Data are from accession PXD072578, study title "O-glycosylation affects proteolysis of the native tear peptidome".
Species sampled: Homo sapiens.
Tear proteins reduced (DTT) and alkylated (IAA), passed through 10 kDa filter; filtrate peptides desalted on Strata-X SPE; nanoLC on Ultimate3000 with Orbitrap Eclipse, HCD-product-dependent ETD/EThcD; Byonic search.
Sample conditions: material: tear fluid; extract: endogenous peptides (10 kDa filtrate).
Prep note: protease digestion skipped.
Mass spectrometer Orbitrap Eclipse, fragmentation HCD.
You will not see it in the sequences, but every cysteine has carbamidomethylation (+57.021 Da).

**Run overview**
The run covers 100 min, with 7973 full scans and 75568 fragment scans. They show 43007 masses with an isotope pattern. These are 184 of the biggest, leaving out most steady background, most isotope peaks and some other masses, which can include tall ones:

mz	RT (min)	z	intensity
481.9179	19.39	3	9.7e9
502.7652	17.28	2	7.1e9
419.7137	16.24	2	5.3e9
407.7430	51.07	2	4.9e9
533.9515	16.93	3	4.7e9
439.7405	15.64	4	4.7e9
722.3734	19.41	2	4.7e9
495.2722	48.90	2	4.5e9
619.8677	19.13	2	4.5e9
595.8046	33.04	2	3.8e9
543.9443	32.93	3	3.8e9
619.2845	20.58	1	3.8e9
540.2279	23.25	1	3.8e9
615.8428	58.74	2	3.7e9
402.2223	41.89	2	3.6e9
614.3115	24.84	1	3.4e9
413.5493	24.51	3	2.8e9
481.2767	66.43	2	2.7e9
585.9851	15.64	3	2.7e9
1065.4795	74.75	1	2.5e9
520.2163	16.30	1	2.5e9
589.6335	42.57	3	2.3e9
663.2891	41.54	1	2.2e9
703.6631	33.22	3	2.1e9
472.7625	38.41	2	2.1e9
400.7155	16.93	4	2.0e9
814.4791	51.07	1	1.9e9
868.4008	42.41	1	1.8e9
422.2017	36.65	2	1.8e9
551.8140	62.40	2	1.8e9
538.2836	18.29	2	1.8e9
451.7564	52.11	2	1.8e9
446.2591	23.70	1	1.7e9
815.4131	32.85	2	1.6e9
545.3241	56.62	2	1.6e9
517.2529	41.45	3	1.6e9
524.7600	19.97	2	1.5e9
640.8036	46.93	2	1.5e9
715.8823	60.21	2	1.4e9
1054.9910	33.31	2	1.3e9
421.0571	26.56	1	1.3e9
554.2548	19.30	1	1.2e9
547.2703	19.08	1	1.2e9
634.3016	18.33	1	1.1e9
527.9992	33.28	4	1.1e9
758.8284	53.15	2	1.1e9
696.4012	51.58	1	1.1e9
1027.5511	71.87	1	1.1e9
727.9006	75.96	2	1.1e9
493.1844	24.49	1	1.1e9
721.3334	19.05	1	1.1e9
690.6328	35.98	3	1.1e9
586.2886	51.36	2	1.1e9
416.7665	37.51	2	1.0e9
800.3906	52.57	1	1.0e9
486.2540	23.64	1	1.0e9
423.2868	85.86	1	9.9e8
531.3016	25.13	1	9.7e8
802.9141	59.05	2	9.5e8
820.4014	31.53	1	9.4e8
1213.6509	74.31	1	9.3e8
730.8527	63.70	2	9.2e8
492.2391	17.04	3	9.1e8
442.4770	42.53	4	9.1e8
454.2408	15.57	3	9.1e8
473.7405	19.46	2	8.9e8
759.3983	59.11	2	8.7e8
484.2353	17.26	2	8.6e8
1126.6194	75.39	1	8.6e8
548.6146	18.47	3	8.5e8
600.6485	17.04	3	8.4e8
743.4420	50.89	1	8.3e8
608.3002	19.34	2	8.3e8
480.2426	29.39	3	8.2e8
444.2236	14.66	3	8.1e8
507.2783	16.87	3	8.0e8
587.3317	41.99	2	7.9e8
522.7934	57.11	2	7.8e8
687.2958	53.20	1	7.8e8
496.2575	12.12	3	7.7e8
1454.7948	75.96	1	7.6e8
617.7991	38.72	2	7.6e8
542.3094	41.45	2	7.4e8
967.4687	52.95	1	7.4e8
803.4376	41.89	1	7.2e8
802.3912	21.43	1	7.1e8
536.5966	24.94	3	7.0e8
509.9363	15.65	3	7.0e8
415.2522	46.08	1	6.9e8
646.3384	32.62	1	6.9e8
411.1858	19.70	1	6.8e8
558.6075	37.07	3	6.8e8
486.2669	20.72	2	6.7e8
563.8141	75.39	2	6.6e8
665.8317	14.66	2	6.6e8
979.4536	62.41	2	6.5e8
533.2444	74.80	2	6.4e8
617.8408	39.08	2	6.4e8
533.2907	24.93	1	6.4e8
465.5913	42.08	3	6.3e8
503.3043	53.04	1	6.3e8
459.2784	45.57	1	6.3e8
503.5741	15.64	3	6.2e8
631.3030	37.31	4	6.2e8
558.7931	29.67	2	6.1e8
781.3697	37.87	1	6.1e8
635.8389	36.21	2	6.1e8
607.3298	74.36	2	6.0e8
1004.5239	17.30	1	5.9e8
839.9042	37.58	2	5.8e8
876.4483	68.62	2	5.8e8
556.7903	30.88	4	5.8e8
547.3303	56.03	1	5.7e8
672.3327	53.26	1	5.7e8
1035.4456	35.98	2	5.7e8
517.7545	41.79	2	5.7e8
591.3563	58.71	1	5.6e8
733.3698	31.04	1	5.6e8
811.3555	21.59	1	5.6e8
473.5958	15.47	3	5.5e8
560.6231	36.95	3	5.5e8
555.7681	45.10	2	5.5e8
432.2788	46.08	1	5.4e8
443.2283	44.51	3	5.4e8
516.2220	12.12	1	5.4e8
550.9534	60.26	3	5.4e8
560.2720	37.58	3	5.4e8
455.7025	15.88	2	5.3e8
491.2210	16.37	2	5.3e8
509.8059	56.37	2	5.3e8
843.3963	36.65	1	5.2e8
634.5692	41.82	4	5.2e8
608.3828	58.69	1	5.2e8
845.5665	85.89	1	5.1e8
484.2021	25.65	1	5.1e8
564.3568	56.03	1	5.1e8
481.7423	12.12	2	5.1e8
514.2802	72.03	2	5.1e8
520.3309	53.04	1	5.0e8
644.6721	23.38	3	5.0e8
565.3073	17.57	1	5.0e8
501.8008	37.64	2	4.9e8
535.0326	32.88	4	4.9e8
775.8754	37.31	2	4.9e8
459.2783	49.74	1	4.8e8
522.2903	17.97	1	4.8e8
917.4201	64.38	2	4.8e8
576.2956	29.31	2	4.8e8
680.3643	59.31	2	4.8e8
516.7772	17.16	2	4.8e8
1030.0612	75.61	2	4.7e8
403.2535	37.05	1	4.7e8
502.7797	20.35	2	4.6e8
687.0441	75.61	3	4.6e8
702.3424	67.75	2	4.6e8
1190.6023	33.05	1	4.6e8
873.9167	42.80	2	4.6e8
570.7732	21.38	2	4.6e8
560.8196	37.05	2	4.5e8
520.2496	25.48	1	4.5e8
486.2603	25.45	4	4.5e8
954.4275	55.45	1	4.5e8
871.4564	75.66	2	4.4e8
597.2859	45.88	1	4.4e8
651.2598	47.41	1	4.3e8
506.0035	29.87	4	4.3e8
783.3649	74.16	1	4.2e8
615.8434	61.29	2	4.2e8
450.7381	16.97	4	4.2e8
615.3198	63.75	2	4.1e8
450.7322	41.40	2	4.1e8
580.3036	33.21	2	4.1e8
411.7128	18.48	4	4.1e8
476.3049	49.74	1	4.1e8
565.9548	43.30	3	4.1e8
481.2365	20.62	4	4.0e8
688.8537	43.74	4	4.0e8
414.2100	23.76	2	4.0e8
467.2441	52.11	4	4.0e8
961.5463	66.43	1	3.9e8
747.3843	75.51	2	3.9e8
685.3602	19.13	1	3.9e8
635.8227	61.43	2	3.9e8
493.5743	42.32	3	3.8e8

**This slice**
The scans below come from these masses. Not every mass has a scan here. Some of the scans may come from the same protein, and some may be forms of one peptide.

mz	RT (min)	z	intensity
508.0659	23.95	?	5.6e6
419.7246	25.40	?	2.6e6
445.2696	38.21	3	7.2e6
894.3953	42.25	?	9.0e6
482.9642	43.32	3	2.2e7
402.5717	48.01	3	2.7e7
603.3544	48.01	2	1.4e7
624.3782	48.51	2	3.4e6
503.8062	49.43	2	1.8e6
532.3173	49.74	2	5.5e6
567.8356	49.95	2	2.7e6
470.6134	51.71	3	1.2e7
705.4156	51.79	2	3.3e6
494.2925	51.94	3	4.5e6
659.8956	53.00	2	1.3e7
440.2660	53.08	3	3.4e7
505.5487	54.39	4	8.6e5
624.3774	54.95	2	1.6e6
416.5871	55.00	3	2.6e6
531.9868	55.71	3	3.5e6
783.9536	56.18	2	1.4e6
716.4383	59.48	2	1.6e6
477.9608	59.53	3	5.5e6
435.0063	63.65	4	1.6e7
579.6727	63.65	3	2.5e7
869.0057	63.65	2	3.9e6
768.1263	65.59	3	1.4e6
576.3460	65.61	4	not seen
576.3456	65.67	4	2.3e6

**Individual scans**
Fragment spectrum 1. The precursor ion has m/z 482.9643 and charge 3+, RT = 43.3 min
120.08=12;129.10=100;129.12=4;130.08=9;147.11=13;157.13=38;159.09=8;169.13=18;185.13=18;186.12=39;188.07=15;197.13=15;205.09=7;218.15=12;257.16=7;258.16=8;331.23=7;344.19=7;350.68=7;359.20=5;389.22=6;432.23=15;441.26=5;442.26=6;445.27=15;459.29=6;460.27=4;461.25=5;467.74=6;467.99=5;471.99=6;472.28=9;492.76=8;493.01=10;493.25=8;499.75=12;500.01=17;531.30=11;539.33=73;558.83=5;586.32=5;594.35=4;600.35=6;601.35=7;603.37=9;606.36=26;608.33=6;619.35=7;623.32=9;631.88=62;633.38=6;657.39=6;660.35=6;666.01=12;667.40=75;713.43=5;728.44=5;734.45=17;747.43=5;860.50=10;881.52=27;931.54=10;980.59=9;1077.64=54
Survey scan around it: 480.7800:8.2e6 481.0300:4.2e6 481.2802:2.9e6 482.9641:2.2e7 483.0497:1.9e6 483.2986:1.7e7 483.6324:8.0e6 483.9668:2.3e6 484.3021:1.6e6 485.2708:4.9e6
Peak annotations: 147.11 is y(1), 218.15 is y(2), 331.23 is y(3), 459.29 is y(4), 606.36 is y(5), 734.45 is y(6), 881.52 is y(7), 441.26 is y(7)++, 980.59 is y(8), 1077.64 is y(9), 539.33 is y(9)++, 603.37 is y(10)++, 631.88 is y(11)++, 667.40 is y(12)++, 445.27 is y(12)+++, 185.13 is b(2), 713.43 is b(7), 558.83 is b(10)++, 442.26 is y(4)-NH3, 157.13 is a(2), 186.12 is internal GK, 257.16 is internal AGK, 389.22 is internal FQL, 120.08 is F immonium
Best candidate: LAGKPVFKFQLAK [secure]
Source protein: Secretoglobin family 1D member 1 (SCGB1D1, O95968)

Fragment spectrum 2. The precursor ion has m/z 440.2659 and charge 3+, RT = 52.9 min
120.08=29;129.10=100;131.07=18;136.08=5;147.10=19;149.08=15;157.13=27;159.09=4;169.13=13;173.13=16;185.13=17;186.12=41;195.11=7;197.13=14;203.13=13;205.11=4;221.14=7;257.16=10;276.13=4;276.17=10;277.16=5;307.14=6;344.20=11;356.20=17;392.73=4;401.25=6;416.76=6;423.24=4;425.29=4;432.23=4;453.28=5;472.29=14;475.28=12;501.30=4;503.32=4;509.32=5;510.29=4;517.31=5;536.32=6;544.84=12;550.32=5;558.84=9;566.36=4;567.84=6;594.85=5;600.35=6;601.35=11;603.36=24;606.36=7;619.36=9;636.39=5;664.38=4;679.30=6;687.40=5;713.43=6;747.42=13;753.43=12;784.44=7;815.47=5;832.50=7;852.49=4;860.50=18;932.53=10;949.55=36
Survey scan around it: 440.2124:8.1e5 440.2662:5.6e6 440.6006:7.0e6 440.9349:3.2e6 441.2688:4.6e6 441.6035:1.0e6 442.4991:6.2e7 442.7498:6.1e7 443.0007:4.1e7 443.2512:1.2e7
Compared with scan 1, this peptide measures about 128.10 Da lighter. Recurring here: scan 1's b(2), b(7) and b(10)++. Moved by the same mass, divided by the ion's charge: scan 1's y(6) to 606.36 (y(5) here), y(7) to 753.43 (y(6) here), y(8) to 852.49 (y(7) here), y(9) to 949.55 (y(8) here), y(9)++ to 475.28 (y(8)++ here).
Peak annotations: 606.36 is y(5), 753.43 is y(6), 852.49 is y(7), 949.55 is y(8), 475.28 is y(8)++, 567.84 is y(10)++, 603.36 is y(11)++, 185.13 is b(2), 566.36 is b(6), 713.43 is b(7), 558.84 is b(10)++, 932.53 is y(8)-NH3, 594.85 is y(11)-NH3++, 550.32 is b(10)-NH3++, 157.13 is a(2), 257.16 is internal AGK, 344.20 is internal PVF, 472.29 is internal KPVF, 517.31 is internal KFQL, 619.36 is internal PVFKF, 747.42 is internal PVFKFQ, 120.08 is F immonium
Best candidate: LAGKPVFKFQLA [secure]
Source protein: Secretoglobin family 1D member 1 (SCGB1D1, O95968)

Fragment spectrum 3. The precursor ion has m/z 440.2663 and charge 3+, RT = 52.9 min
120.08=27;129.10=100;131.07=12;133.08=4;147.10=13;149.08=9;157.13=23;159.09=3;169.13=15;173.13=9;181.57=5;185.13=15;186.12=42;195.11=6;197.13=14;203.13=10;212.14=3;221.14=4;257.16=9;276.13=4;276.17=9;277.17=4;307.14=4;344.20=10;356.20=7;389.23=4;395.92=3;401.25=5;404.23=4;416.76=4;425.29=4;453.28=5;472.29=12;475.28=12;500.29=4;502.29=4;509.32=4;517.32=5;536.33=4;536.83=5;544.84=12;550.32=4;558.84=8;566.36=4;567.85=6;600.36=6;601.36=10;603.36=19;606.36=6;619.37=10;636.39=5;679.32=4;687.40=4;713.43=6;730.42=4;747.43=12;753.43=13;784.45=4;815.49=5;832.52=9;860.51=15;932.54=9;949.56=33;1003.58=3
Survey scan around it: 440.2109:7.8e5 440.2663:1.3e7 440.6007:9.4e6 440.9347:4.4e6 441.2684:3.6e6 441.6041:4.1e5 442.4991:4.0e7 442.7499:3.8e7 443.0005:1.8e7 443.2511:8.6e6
The same precursor as scan 2 and at about the same time. Recurring here: that scan's b(7), b(10)++, y(5), y(6), y(8), y(8)++, y(10)++ and y(11)++.
Peak annotations: 606.36 is y(5), 753.43 is y(6), 949.56 is y(8), 475.28 is y(8)++, 567.85 is y(10)++, 603.36 is y(11)++, 185.13 is b(2), 566.36 is b(6), 713.43 is b(7), 558.84 is b(10)++, 932.54 is y(8)-NH3, 550.32 is b(10)-NH3++, 157.13 is a(2), 257.16 is internal AGK, 344.20 is internal PVF, 404.23 is internal KFQ, 472.29 is internal KPVF, 517.32 is internal KFQL, 747.43 is internal PVFKFQ, 120.08 is F immonium
Best candidate: LAGKPVFKFQLA [secure]
Source protein: Secretoglobin family 1D member 1 (SCGB1D1, O95968)

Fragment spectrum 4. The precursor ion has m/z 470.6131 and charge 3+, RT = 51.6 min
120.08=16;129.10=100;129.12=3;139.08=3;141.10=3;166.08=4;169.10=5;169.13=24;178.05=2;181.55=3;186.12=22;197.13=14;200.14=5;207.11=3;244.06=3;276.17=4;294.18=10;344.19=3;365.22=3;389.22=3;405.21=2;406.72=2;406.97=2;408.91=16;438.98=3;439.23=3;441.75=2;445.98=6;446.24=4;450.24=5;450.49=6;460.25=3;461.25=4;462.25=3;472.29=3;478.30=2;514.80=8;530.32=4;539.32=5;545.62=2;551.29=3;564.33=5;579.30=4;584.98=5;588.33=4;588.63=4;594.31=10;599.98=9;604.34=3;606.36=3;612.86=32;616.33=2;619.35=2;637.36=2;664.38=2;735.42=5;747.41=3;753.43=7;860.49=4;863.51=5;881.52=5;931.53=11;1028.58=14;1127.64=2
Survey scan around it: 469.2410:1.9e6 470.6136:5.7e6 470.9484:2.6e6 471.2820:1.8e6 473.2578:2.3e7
Peak annotations: 166.08 is y(1), 294.18 is y(2), 365.22 is y(3), 478.30 is y(4), 606.36 is y(5), 753.43 is y(6), 881.52 is y(7), 1028.58 is y(8), 514.80 is y(8)++, 1127.64 is y(9), 564.33 is y(9)++, 612.86 is y(10)++, 408.91 is y(10)+++, 186.12 is b(2), 276.17 is y(2)-H2O, 604.34 is y(10)-NH3++, 169.10 is b(2)-NH3, 344.19 is internal PVF, 389.22 is internal FQL, 460.25 is internal FQLA, 472.29 is internal KPVF, 551.29 is internal FKFQ, 747.41 is internal PVFKFQ, 120.08 is F immonium
Best candidate: GKPVFKFQLAKF [secure]
Source protein: Secretoglobin family 1D member 1 (SCGB1D1, O95968)

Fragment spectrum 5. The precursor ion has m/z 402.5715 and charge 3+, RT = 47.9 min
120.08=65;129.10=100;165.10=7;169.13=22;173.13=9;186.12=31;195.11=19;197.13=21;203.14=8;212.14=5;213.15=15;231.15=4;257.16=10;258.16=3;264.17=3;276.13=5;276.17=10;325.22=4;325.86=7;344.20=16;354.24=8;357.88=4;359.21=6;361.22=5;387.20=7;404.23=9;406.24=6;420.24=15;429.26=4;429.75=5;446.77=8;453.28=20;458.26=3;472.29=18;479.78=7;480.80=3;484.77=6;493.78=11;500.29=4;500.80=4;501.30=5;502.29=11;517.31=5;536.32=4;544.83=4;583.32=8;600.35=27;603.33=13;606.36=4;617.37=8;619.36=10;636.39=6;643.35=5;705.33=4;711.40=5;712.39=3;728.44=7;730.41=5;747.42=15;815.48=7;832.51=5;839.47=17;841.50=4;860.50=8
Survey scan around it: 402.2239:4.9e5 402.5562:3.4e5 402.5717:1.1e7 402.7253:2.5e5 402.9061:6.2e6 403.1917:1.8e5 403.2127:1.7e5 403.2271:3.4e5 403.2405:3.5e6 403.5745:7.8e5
Compared with scan 2, the neutral mass is about 113.08 Da lighter. Shared peaks include scan 2's y(5). Moved by the same mass, divided by the ion's charge: that scan's b(6) to 453.28 (b(5) here), b(7) to 600.35 (b(6) here), b(10)++ to 502.29 (b(9)++ here).
Peak annotations: 203.14 is y(2), 606.36 is y(5), 257.16 is b(3), 453.28 is b(5), 600.35 is b(6), 728.44 is b(7), 502.29 is b(9)++, 120.08 is b(3)-H2O++, 583.32 is b(6)-NH3, 429.26 is b(8)-H2O++, 429.75 is b(8)-NH3++, 493.78 is b(9)-NH3++, 325.22 is internal KPV, 344.20 is internal PVF, 404.23 is internal KFQ, 472.29 is internal KPVF, 619.36 is internal PVFKF, 747.42 is internal PVFKFQ
Best candidate: AGKPVFKFQLA [secure]
Source protein: Secretoglobin family 1D member 1 (SCGB1D1, O95968)

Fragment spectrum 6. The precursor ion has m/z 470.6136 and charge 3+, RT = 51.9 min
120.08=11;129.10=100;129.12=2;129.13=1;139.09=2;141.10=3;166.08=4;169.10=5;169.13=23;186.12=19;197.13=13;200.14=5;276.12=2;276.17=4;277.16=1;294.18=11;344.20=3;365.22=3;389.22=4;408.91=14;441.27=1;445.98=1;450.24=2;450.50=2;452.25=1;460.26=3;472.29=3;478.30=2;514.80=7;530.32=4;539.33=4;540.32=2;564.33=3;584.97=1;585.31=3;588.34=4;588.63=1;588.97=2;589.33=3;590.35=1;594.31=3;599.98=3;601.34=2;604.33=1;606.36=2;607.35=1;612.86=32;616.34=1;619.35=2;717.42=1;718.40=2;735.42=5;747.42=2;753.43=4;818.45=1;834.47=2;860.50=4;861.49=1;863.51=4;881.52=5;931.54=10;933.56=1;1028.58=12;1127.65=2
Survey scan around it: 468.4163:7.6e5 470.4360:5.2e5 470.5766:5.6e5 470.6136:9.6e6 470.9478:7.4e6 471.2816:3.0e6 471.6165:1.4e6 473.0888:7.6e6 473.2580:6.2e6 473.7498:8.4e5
Same precursor as scan 4 and at about the same time. The peaks in common include that scan's y(6), y(7), y(8), y(8)++, y(9), y(9)++, y(10)++ and y(10)+++.
Peak annotations: 166.08 is y(1), 294.18 is y(2), 365.22 is y(3), 478.30 is y(4), 606.36 is y(5), 753.43 is y(6), 881.52 is y(7), 441.27 is y(7)++, 1028.58 is y(8), 514.80 is y(8)++, 1127.65 is y(9), 564.33 is y(9)++, 612.86 is y(10)++, 408.91 is y(10)+++, 186.12 is b(2), 276.17 is y(2)-H2O, 277.16 is y(2)-NH3, 589.33 is y(5)-NH3, 604.33 is y(10)-NH3++, 169.10 is b(2)-NH3, 389.22 is internal FQL, 460.26 is internal FQLA, 120.08 is F immonium
Best candidate: GKPVFKFQLAKF [secure]
Source protein: Secretoglobin family 1D member 1 (SCGB1D1, O95968)

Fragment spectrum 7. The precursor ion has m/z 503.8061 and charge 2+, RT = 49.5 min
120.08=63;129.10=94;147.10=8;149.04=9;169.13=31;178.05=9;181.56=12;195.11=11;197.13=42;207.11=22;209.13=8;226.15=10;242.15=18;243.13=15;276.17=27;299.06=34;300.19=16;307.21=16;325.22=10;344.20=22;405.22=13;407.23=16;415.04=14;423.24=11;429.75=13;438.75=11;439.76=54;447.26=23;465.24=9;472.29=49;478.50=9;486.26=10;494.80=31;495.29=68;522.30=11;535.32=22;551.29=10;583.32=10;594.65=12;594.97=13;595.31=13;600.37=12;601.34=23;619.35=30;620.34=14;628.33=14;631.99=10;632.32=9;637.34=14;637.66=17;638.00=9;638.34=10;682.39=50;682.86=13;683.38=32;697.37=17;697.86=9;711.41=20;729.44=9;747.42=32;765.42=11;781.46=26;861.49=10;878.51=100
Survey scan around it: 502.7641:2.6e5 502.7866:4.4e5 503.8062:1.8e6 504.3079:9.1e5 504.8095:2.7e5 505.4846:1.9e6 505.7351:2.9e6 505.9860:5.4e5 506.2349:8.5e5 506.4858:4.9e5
Peak annotations: 407.23 is y(3), 535.32 is y(4), 682.39 is y(5), 781.46 is y(6), 878.51 is y(7), 439.76 is y(7)++, 226.15 is b(2), 325.22 is b(3), 472.29 is b(4), 242.15 is y(2)-H2O, 243.13 is y(2)-NH3, 861.49 is y(7)-NH3, 209.13 is b(2)-NH3, 307.21 is b(3)-H2O, 729.44 is b(6)-H2O, 429.75 is b(7)-NH3++, 494.80 is parent-H2O++, 495.29 is parent-NH3++, 169.13 is internal PV-CO, 197.13 is internal PV, 276.17 is internal FK, 344.20 is internal PVF, 423.24 is internal FKF, 522.30 is internal VFKF, 551.29 is internal FKFQ, 619.35 is internal PVFKF, 120.08 is F immonium
Best candidate: KPVFKFQL [secure]
Source protein: Secretoglobin family 1D member 1 (SCGB1D1, O95968)

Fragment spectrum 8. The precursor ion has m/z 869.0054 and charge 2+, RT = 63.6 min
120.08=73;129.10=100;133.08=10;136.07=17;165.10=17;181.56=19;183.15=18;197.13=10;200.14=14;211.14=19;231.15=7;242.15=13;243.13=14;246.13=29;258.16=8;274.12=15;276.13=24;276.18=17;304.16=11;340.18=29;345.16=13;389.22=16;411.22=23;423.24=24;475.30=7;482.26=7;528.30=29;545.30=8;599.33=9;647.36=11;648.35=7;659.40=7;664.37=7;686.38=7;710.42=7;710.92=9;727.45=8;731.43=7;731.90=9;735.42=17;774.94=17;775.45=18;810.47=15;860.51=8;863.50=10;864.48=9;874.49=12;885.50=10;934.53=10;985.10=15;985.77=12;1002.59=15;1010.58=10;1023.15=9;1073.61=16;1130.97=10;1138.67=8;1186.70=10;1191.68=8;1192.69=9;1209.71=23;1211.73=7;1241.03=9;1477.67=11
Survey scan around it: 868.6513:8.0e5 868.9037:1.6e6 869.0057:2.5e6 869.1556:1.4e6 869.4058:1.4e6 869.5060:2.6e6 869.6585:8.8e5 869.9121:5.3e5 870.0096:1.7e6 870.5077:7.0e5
Peak annotations: 528.30 is y(5), 599.33 is y(6), 727.45 is y(7), 874.49 is y(8), 1002.59 is y(9), 1073.61 is y(10), 1186.70 is y(11), 731.43 is y(13)++, 276.18 is b(2), 423.24 is b(3), 664.37 is b(5), 735.42 is b(6), 863.50 is b(7), 1010.58 is b(8), 1138.67 is b(9), 1209.71 is b(10), 710.42 is b(12)++, 774.94 is b(13)++, 810.47 is b(14)++, 258.16 is b(2)-H2O, 647.36 is b(5)-NH3, 1191.68 is b(10)-H2O, 1192.69 is b(10)-NH3, 860.51 is parent-NH3++, 340.18 is internal PLE, 389.22 is internal FQL, 411.22 is internal APLE, 475.30 is internal AKFK, 120.08 is F immonium, 710.92 is b(12)++ isotope
Best candidate: FKFQLAKFKAPLEAV [secure]
Source protein: Secretoglobin family 1D member 1 (SCGB1D1, O95968)

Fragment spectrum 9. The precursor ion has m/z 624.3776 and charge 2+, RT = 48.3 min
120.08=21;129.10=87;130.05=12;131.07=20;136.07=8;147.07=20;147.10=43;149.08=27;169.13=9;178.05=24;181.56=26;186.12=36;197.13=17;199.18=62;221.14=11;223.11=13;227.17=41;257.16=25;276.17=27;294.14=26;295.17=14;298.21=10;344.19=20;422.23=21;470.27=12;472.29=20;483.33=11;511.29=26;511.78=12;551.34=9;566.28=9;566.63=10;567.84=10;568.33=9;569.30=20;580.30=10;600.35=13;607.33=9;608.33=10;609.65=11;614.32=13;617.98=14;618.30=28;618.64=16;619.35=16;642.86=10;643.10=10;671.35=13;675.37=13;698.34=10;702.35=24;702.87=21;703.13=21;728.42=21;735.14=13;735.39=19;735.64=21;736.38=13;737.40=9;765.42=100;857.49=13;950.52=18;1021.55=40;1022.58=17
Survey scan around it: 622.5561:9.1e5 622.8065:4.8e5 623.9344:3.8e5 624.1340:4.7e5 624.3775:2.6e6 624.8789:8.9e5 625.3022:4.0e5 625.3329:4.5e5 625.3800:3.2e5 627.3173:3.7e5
Peak annotations: 147.07 is y(1), 294.14 is y(2), 422.23 is y(3), 569.30 is y(4), 765.42 is y(6), 511.29 is y(9)++, 227.17 is b(2), 298.21 is b(3), 483.33 is b(5), 551.34 is b(10)++, 130.05 is y(1)-NH3, 199.18 is a(2), 257.16 is internal AGK, 344.19 is internal PVF, 472.29 is internal KPVF, 120.08 is F immonium
Best candidate: LLAGKPVFKFQ [secure]
Source protein: Secretoglobin family 1D member 1 (SCGB1D1, O95968)

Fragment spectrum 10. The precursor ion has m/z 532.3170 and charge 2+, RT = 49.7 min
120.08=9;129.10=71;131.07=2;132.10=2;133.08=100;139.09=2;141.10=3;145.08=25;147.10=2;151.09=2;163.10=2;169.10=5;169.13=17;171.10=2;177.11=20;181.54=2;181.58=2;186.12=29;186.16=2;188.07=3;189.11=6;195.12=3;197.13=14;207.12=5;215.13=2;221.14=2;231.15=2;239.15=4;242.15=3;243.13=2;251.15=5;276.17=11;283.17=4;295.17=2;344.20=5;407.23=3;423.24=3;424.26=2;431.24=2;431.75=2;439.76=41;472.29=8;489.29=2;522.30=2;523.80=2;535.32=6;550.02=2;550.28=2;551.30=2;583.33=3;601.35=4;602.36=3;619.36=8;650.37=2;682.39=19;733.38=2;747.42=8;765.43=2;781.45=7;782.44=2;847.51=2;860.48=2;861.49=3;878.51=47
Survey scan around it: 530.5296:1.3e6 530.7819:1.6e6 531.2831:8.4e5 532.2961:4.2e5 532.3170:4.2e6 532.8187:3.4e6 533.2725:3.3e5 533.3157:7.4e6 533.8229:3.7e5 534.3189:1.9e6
Relative to scan 7, this peptide measures about 57.02 Da heavier. The peaks in common include scan 7's y(3), y(4), y(5), y(6), y(7) and y(7)++. Shifted by that mass: scan 7's b(2) to 283.17 (b(3) here).
Peak annotations: 132.10 is y(1), 407.23 is y(3), 535.32 is y(4), 682.39 is y(5), 781.45 is y(6), 878.51 is y(7), 439.76 is y(7)++, 186.12 is b(2), 283.17 is b(3), 242.15 is y(2)-H2O, 243.13 is y(2)-NH3, 861.49 is y(7)-NH3, 431.24 is y(7)-NH3++, 169.10 is b(2)-NH3, 523.80 is parent-NH3++, 344.20 is internal PVF, 423.24 is internal FKF, 472.29 is internal KPVF, 522.30 is internal VFKF, 619.36 is internal PVFKF, 747.42 is internal PVFKFQ, 120.08 is F immonium
Best candidate: GKPVFKFQL [secure]
Source protein: Secretoglobin family 1D member 1 (SCGB1D1, O95968)

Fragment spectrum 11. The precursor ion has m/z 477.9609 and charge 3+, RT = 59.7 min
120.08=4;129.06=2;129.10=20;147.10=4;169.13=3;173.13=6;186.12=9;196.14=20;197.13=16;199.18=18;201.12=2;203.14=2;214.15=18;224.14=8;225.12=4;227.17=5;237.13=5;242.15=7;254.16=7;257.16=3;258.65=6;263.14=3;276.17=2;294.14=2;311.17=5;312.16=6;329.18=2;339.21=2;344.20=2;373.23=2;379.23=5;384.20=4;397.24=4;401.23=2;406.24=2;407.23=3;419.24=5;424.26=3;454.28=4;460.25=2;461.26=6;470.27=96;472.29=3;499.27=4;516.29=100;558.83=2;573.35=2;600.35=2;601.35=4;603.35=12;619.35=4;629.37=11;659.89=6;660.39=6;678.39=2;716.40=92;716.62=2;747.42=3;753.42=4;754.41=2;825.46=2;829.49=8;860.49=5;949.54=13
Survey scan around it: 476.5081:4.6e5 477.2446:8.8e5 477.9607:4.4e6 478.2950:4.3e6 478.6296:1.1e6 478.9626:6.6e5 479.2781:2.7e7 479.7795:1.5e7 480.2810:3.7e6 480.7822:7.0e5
Against scan 3, the neutral mass is about 113.08 Da heavier. The peaks in common include that scan's y(6), y(8) and y(11)++.
Peak annotations: 203.14 is y(2), 753.42 is y(6), 949.54 is y(8), 603.35 is y(11)++, 659.89 is y(12)++, 227.17 is b(2), 460.25 is y(4)-H2O, 199.18 is a(2), 120.08 is F immonium, 660.39 is y(12)++ isotope
Best candidate: LLAGKPVFKFQLA [probable]
Source protein: Secretoglobin family 1D member 1 (SCGB1D1, O95968)

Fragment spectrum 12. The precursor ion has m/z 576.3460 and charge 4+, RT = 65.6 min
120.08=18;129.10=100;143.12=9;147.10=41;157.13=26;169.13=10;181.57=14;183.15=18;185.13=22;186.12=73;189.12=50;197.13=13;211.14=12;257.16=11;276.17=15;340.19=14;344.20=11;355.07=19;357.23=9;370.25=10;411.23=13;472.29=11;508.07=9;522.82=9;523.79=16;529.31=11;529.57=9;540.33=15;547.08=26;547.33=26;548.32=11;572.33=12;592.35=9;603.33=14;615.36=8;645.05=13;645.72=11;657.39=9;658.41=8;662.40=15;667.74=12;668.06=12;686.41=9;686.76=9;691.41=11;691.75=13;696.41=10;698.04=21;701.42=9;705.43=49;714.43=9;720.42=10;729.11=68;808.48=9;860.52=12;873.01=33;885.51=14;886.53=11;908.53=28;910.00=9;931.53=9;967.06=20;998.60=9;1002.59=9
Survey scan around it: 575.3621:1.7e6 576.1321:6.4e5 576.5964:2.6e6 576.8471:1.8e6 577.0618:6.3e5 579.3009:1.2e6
Relative to scan 1, this peptide measures about 855.48 Da heavier. Shared peaks include scan 1's b(2). Shifted by that mass, divided by the ion's charge: that scan's y(1) to 1002.59 (y(9) here), y(9)++ to 967.06 (y(17)++ here).
Peak annotations: 189.12 is y(2), 1002.59 is y(9), 967.06 is y(17)++, 645.05 is y(17)+++, 185.13 is b(2), 370.25 is b(4), 357.23 is b(7)++, 615.36 is b(11)++, 592.35 is b(16)+++, 662.40 is b(18)+++, 705.43 is b(19)+++, 729.11 is b(20)+++, 696.41 is b(7)-NH3, 157.13 is a(2), 257.16 is internal AGK, 472.29 is internal KPVF, 120.08 is F immonium
Best candidate: LAGKPVFKFQLAKFKAPLEAV [probable]
Source protein: Secretoglobin family 1D member 1 (SCGB1D1, O95968)

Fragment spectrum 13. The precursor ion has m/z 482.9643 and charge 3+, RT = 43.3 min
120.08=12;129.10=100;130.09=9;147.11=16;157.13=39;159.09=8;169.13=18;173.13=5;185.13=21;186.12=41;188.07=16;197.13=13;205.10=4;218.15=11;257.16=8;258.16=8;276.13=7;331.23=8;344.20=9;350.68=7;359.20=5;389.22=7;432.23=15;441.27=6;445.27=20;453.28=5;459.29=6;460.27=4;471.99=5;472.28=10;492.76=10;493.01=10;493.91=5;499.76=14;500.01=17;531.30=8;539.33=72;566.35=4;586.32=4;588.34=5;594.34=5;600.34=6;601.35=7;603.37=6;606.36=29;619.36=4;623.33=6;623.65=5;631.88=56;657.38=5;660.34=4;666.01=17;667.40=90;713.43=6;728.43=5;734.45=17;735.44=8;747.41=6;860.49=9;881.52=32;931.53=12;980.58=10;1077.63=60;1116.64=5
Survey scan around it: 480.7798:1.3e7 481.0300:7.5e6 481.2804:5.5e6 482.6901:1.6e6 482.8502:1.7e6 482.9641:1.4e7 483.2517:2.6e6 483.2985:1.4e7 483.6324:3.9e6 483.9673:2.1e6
Same precursor as scan 1 and at about the same time. Recurring here: scan 1's y(7)++, y(8), y(9), y(9)++, y(10)++, y(11)++, y(12)++ and y(12)+++.
Peak annotations: 147.11 is y(1), 218.15 is y(2), 331.23 is y(3), 459.29 is y(4), 606.36 is y(5), 734.45 is y(6), 881.52 is y(7), 441.27 is y(7)++, 980.58 is y(8), 1077.63 is y(9), 539.33 is y(9)++, 603.37 is y(10)++, 631.88 is y(11)++, 667.40 is y(12)++, 445.27 is y(12)+++, 185.13 is b(2), 566.35 is b(6), 713.43 is b(7), 1116.64 is b(10), 129.10 is y(1)-H2O, 130.09 is y(1)-NH3, 157.13 is a(2), 169.13 is internal PV-CO, 186.12 is internal GK, 197.13 is internal PV, 257.16 is internal AGK, 276.13 is internal FQ, 344.20 is internal PVF, 747.41 is internal PVFKFQ, 120.08 is F immonium
Best candidate: LAGKPVFKFQLAK [secure]
Source protein: Secretoglobin family 1D member 1 (SCGB1D1, O95968)

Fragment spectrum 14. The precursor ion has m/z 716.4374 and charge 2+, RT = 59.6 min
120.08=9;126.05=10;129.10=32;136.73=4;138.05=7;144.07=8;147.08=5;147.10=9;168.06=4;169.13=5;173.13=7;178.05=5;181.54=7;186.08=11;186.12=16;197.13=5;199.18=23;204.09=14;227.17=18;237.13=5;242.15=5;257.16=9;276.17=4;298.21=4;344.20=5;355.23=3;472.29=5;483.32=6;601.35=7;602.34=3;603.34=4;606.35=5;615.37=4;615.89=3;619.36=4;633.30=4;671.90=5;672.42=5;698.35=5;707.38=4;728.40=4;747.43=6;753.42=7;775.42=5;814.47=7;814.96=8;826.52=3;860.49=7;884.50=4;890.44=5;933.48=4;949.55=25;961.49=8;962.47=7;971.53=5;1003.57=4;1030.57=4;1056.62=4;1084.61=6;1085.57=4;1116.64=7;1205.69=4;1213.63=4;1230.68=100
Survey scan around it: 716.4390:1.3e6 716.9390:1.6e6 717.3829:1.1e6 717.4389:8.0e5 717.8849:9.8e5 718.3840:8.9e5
Same neutral mass as scan 11, at another charge and at about the same time. Shared peaks include scan 11's b(2), y(6), y(8) and y(11)++.
Peak annotations: 606.35 is y(5), 753.42 is y(6), 949.55 is y(8), 1205.69 is y(11), 603.34 is y(11)++, 227.17 is b(2), 298.21 is b(3), 355.23 is b(4), 483.32 is b(5), 826.52 is b(8), 615.37 is b(11)++, 671.90 is b(12)++, 199.18 is a(2), 242.15 is internal LAG, 257.16 is internal AGK, 472.29 is internal KPVF, 120.08 is F immonium
Best candidate: LLAGKPVFKFQLA [secure]
Source protein: Secretoglobin family 1D member 1 (SCGB1D1, O95968)

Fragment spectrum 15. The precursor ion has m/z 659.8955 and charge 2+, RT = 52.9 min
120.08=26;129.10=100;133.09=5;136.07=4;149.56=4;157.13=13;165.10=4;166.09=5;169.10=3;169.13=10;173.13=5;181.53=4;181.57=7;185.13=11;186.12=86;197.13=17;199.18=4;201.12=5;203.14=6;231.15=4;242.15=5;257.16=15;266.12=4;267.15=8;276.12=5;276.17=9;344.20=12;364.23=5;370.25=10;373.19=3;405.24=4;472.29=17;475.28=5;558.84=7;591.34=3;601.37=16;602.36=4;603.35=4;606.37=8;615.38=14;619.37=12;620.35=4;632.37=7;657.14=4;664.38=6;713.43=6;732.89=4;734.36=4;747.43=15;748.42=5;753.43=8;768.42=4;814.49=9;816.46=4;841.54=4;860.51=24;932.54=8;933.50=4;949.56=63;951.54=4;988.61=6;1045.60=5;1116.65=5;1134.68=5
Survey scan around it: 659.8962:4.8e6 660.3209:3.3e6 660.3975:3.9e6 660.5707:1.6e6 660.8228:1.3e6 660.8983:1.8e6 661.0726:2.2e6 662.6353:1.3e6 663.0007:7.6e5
The same neutral mass as scan 2, in a different charge state and at about the same time. Shared peaks include scan 2's b(2), b(7), b(10)++, y(5), y(6), y(8), y(8)++ and y(11)++.
Peak annotations: 203.14 is y(2), 606.37 is y(5), 753.43 is y(6), 949.56 is y(8), 475.28 is y(8)++, 1134.68 is y(10), 603.35 is y(11)++, 185.13 is b(2), 242.15 is b(3), 370.25 is b(4), 713.43 is b(7), 841.54 is b(8), 988.61 is b(9), 1116.65 is b(10), 558.84 is b(10)++, 615.38 is b(11)++, 932.54 is y(8)-NH3, 157.13 is a(2), 257.16 is internal AGK, 344.20 is internal PVF, 472.29 is internal KPVF, 619.37 is internal PVFKF, 120.08 is F immonium
Best candidate: LAGKPVFKFQLA [secure]
Source protein: Secretoglobin family 1D member 1 (SCGB1D1, O95968)

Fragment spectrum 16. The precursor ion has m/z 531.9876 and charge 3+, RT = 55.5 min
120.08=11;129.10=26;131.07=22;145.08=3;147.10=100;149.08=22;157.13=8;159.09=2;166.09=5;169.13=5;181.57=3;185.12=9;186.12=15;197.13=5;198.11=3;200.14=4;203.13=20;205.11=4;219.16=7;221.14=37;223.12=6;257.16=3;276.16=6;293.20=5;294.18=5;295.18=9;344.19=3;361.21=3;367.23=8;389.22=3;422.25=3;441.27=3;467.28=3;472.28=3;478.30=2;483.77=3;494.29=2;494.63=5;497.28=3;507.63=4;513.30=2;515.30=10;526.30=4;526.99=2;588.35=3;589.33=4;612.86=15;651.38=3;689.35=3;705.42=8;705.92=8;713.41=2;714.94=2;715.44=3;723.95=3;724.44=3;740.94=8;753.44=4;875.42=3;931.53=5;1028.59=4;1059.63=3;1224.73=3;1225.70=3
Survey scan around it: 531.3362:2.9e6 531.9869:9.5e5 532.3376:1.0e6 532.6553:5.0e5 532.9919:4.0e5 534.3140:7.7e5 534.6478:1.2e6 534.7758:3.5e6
Relative to scan 1, the neutral mass is about 147.07 Da heavier. Moved by the same mass: that scan's y(1) to 294.18 (y(2) here), y(3) to 478.30 (y(4) here), y(5) to 753.44 (y(6) here), y(7) to 1028.59 (y(8) here), y(9) to 1224.73 (y(10) here).
Peak annotations: 166.09 is y(1), 294.18 is y(2), 478.30 is y(4), 753.44 is y(6), 441.27 is y(7)++, 1028.59 is y(8), 1224.73 is y(10), 612.86 is y(10)++, 705.42 is y(12)++, 740.94 is y(13)++, 714.94 is b(13)++, 589.33 is y(5)-NH3, 295.18 is y(5)-NH3++, 157.13 is a(2), 120.08 is F immonium, 705.92 is y(12)++ isotope, 715.44 is b(13)++ isotope
Best candidate: LAGKPVFKFQLAKF [secure]
Source protein: Secretoglobin family 1D member 1 (SCGB1D1, O95968)

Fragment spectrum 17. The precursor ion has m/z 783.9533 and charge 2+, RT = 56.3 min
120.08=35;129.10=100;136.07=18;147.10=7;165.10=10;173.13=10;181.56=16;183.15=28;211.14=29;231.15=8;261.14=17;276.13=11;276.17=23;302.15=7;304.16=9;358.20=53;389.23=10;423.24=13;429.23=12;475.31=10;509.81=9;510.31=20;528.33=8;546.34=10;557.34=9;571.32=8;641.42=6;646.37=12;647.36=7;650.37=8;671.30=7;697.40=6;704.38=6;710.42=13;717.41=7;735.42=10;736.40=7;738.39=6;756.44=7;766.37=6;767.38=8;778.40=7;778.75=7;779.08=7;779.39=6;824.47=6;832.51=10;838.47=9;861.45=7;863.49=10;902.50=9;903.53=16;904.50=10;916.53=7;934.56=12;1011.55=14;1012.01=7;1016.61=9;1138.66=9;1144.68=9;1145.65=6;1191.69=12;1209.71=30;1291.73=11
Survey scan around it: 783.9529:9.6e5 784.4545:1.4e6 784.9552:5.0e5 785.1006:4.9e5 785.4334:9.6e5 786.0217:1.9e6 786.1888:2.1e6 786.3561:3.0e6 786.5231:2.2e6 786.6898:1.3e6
Relative to scan 8, the neutral mass is about 170.10 Da lighter. Shared peaks include scan 8's b(2), b(3), b(6), b(9), b(10) and b(12)++. Shifted by that mass: scan 8's y(5) to 358.20 (y(3) here), y(6) to 429.23 (y(4) here), y(7) to 557.34 (y(5) here), y(8) to 704.38 (y(6) here), y(10) to 903.53 (y(8) here).
Peak annotations: 261.14 is y(2), 358.20 is y(3), 429.23 is y(4), 557.34 is y(5), 704.38 is y(6), 903.53 is y(8), 1016.61 is y(9), 1144.68 is y(10), 1291.73 is y(11), 646.37 is y(11)++, 276.17 is b(2), 423.24 is b(3), 735.42 is b(6), 1138.66 is b(9), 1209.71 is b(10), 710.42 is b(12)++, 647.36 is b(5)-NH3, 717.41 is b(6)-H2O, 1191.69 is b(10)-H2O, 120.08 is F immonium
Best candidate: FKFQLAKFKAPLE [secure]
Source protein: Secretoglobin family 1D member 1 (SCGB1D1, O95968)

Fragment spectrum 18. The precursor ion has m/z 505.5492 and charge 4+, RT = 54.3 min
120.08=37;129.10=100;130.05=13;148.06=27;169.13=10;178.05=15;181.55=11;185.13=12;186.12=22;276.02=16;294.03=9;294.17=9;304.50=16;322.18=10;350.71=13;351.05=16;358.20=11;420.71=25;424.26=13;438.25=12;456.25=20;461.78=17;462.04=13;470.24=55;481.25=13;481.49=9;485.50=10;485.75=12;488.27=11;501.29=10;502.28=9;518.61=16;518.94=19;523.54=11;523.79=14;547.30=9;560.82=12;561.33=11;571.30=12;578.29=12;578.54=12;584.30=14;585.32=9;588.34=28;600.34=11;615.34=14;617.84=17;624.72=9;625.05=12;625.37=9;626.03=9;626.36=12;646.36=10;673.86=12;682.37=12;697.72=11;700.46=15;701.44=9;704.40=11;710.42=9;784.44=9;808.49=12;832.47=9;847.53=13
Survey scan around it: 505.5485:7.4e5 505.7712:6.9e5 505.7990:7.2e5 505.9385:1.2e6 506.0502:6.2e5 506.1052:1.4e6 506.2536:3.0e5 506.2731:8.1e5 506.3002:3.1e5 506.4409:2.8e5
Relative to scan 17, the neutral mass is about 452.28 Da heavier. Shared peaks include that scan's y(3), y(6) and y(11)++.
Peak annotations: 148.06 is y(1), 358.20 is y(3), 704.40 is y(6), 832.47 is y(7), 646.36 is y(11)++, 710.42 is y(12)++, 588.34 is y(15)+++, 600.34 is b(6), 438.25 is b(8)++, 502.28 is b(9)++, 624.72 is b(17)+++, 130.05 is y(1)-H2O, 120.08 is b(3)-H2O++, 501.29 is parent-NH3++++, 625.05 is b(17)+++ isotope
Best candidate: AGKPVFKFQLAKFKAPLE [probable]
Source protein: Secretoglobin family 1D member 1 (SCGB1D1, O95968)

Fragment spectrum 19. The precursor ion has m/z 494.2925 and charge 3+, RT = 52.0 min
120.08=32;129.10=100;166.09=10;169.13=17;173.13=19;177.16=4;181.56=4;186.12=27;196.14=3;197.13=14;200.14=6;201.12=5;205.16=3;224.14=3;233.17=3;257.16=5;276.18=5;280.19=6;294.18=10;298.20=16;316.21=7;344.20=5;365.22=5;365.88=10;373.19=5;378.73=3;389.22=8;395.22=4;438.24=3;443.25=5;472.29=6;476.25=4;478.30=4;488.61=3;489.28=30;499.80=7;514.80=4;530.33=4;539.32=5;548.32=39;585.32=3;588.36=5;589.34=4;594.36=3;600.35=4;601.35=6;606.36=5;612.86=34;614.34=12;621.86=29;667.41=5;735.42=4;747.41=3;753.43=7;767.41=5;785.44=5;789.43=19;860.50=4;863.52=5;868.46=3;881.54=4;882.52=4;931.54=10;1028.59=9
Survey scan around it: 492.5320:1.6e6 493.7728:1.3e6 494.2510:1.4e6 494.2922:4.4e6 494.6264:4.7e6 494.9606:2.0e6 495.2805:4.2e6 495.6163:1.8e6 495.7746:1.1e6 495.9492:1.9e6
Relative to scan 6, this peptide measures about 71.04 Da heavier. Recurring here: that scan's y(3), y(4), y(5), y(6), y(7), y(8), y(8)++ and y(10)++. Shifted by that mass: that scan's b(2) to 257.16 (b(3) here).
Peak annotations: 166.09 is y(1), 294.18 is y(2), 365.22 is y(3), 478.30 is y(4), 606.36 is y(5), 753.43 is y(6), 881.54 is y(7), 1028.59 is y(8), 514.80 is y(8)++, 612.86 is y(10)++, 257.16 is b(3), 600.35 is b(6), 594.36 is b(11)++, 589.34 is y(5)-NH3, 120.08 is b(3)-H2O++, 488.61 is parent-NH3+++, 389.22 is internal FQL, 472.29 is internal KPVF
Best candidate: AGKPVFKFQLAKF [secure]
Source protein: Secretoglobin family 1D member 1 (SCGB1D1, O95968)

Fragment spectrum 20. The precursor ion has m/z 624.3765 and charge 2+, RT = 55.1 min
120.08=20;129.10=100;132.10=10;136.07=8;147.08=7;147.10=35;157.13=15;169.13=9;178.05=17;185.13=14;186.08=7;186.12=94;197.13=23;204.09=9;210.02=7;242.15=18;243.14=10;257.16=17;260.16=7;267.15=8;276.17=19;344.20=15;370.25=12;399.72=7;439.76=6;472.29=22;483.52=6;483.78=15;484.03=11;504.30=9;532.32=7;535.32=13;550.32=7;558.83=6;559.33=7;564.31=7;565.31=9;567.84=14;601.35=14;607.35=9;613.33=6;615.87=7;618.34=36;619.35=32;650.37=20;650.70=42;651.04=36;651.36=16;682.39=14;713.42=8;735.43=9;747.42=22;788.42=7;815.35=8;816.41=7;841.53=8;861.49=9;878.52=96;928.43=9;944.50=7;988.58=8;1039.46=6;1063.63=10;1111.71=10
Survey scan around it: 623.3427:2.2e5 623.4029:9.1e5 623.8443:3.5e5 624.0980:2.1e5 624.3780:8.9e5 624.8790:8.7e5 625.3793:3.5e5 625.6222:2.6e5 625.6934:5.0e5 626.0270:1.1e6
Against scan 2, this peptide measures about 71.04 Da lighter. Shared peaks include that scan's b(2), b(7) and b(10)++. Moved by the same mass, divided by the ion's charge: that scan's y(5) to 535.32 (y(4) here), y(6) to 682.39 (y(5) here), y(8) to 878.52 (y(7) here), y(8)++ to 439.76 (y(7)++ here), y(10)++ to 532.32 (y(9)++ here).
Peak annotations: 132.10 is y(1), 260.16 is y(2), 535.32 is y(4), 682.39 is y(5), 878.52 is y(7), 439.76 is y(7)++, 1063.63 is y(9), 532.32 is y(9)++, 567.84 is y(10)++, 185.13 is b(2), 242.15 is b(3), 370.25 is b(4), 713.42 is b(7), 841.53 is b(8), 988.58 is b(9), 558.83 is b(10)++, 243.14 is y(2)-NH3, 861.49 is y(7)-NH3, 559.33 is y(10)-NH3++, 550.32 is b(10)-NH3++, 157.13 is a(2), 615.87 is parent-NH3++, 257.16 is internal AGK, 344.20 is internal PVF, 472.29 is internal KPVF, 747.42 is internal PVFKFQ, 120.08 is F immonium
Best candidate: LAGKPVFKFQL [secure]
Source protein: Secretoglobin family 1D member 1 (SCGB1D1, O95968)

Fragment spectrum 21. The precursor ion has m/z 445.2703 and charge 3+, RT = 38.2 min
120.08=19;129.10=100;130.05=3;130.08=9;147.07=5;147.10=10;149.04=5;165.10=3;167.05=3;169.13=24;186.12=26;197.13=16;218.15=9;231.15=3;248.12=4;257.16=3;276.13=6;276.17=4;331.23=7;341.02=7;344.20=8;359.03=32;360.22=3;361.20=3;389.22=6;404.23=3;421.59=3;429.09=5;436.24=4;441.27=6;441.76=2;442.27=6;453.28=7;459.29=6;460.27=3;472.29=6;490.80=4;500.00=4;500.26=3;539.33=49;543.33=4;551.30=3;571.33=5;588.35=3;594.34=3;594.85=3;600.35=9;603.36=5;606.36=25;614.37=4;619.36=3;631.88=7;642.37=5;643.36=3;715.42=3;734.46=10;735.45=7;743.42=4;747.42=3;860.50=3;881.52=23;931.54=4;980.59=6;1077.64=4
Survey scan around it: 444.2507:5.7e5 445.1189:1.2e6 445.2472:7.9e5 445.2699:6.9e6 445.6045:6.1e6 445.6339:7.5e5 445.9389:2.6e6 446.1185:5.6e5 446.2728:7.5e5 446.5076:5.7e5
Relative to scan 1, the neutral mass is about 113.08 Da lighter. The peaks in common include that scan's y(6), y(7), y(7)++, y(8), y(9), y(9)++, y(10)++ and y(11)++. Shifted by that mass: scan 1's b(7) to 600.35 (b(6) here).
Peak annotations: 218.15 is y(2), 331.23 is y(3), 459.29 is y(4), 606.36 is y(5), 734.46 is y(6), 881.52 is y(7), 441.27 is y(7)++, 980.59 is y(8), 490.80 is y(8)++, 1077.64 is y(9), 539.33 is y(9)++, 603.36 is y(10)++, 631.88 is y(11)++, 421.59 is y(11)+++, 257.16 is b(3), 453.28 is b(5), 600.35 is b(6), 594.34 is b(11)++, 129.10 is y(1)-H2O, 130.08 is y(1)-NH3, 442.27 is y(4)-NH3, 594.85 is y(10)-NH3++, 120.08 is b(3)-H2O++, 344.20 is internal PVF, 389.22 is internal FQL, 404.23 is internal KFQ, 472.29 is internal KPVF, 619.36 is internal PVFKF, 747.42 is internal PVFKFQ
Best candidate: AGKPVFKFQLAK [secure]
Source protein: Secretoglobin family 1D member 1 (SCGB1D1, O95968)

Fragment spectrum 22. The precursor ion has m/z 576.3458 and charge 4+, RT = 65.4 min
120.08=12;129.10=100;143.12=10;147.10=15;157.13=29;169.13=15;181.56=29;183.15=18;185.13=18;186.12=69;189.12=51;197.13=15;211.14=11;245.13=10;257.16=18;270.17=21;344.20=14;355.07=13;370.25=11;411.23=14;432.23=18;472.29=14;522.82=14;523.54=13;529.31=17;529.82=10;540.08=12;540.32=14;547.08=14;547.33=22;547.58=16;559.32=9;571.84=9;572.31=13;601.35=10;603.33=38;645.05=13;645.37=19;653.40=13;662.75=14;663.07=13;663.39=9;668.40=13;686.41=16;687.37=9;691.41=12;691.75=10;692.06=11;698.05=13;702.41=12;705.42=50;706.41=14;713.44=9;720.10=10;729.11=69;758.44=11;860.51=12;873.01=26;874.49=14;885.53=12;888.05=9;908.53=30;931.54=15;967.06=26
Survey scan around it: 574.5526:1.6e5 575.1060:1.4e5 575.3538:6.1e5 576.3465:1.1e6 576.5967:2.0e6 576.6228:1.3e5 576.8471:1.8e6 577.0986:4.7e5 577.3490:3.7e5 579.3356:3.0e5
Same precursor as scan 12 and at about the same time. The peaks in common include scan 12's b(2), b(4), b(19)+++, b(20)+++, y(2), y(17)++ and y(17)+++.
Peak annotations: 189.12 is y(2), 874.49 is y(8), 967.06 is y(17)++, 645.05 is y(17)+++, 185.13 is b(2), 370.25 is b(4), 713.44 is b(7), 888.05 is b(16)++, 705.42 is b(19)+++, 729.11 is b(20)+++, 860.51 is y(15)-NH3++, 157.13 is a(2), 571.84 is parent-H2O++++, 257.16 is internal AGK, 344.20 is internal PVF, 411.23 is internal APLE, 472.29 is internal KPVF, 120.08 is F immonium
Best candidate: LAGKPVFKFQLAKFKAPLEAV [probable]
Source protein: Secretoglobin family 1D member 1 (SCGB1D1, O95968)

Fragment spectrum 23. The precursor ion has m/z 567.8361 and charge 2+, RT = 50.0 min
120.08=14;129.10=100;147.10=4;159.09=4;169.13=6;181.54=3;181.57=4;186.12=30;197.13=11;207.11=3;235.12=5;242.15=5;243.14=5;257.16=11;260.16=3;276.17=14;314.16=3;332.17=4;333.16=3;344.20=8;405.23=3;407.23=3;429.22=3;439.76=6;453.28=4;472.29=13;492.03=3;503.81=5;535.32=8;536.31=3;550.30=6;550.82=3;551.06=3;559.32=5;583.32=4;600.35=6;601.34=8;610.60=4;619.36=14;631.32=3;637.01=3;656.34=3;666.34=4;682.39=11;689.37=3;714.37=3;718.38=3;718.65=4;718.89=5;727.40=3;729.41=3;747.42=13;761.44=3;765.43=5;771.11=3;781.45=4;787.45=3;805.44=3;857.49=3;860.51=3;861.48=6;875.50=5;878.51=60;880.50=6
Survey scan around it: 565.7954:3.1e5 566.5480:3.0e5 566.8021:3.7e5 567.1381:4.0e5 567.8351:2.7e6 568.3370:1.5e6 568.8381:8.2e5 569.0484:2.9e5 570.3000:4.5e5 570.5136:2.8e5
Against scan 5, the neutral mass is about 71.04 Da lighter. Recurring here: that scan's b(3), b(5) and b(6). Moved by the same mass: that scan's y(5) to 535.32 (y(4) here).
Peak annotations: 260.16 is y(2), 407.23 is y(3), 535.32 is y(4), 682.39 is y(5), 781.45 is y(6), 878.51 is y(7), 439.76 is y(7)++, 503.81 is y(8)++, 257.16 is b(3), 453.28 is b(5), 600.35 is b(6), 875.50 is b(8), 242.15 is y(2)-H2O, 243.14 is y(2)-NH3, 861.48 is y(7)-NH3, 583.32 is b(6)-NH3, 857.49 is b(8)-H2O, 559.32 is parent-NH3++, 344.20 is internal PVF, 472.29 is internal KPVF, 619.36 is internal PVFKF, 747.42 is internal PVFKFQ, 120.08 is F immonium
Best candidate: AGKPVFKFQL [secure]
Source protein: Secretoglobin family 1D member 1 (SCGB1D1, O95968)

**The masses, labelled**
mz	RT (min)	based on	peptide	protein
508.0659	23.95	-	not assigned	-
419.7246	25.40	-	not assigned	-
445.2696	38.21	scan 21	AGKPVFKFQLAK	SCGB1D1
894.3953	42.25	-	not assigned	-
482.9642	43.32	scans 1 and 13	LAGKPVFKFQLAK	SCGB1D1
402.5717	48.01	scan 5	AGKPVFKFQLA	SCGB1D1
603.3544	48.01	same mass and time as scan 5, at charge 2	AGKPVFKFQLA	SCGB1D1
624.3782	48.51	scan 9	LLAGKPVFKFQ	SCGB1D1
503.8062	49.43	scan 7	KPVFKFQL	SCGB1D1
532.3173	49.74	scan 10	GKPVFKFQL	SCGB1D1
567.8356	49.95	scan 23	AGKPVFKFQL	SCGB1D1
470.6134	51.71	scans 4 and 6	GKPVFKFQLAKF	SCGB1D1
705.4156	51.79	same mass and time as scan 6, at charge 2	GKPVFKFQLAKF	SCGB1D1
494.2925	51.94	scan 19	AGKPVFKFQLAKF	SCGB1D1
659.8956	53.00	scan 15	LAGKPVFKFQLA	SCGB1D1
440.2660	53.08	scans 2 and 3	LAGKPVFKFQLA	SCGB1D1
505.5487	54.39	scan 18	AGKPVFKFQLAKFKAPLE	SCGB1D1
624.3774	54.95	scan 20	LAGKPVFKFQL	SCGB1D1
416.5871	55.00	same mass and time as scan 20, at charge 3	LAGKPVFKFQL	SCGB1D1
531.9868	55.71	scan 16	LAGKPVFKFQLAKF	SCGB1D1
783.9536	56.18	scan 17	FKFQLAKFKAPLE	SCGB1D1
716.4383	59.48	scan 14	LLAGKPVFKFQLA	SCGB1D1
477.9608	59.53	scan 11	LLAGKPVFKFQLA	SCGB1D1
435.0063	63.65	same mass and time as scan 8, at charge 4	FKFQLAKFKAPLEAV	SCGB1D1
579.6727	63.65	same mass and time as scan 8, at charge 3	FKFQLAKFKAPLEAV	SCGB1D1
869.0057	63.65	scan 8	FKFQLAKFKAPLEAV	SCGB1D1
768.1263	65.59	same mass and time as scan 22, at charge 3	LAGKPVFKFQLAKFKAPLEAV	SCGB1D1
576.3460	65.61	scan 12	LAGKPVFKFQLAKFKAPLEAV	SCGB1D1
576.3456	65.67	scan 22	LAGKPVFKFQLAKFKAPLEAV	SCGB1D1

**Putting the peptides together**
- Scans 1, 2, 3, 4, 5, 6, 7, 8, 9, 10, 11, 12, 13, 14, 15, 16, 17, 18, 19, 20, 21, 22 and 23: 17 peptides of Secretoglobin family 1D member 1 (SCGB1D1, O95968). These scans cover residues 35-56 of its 90 residues.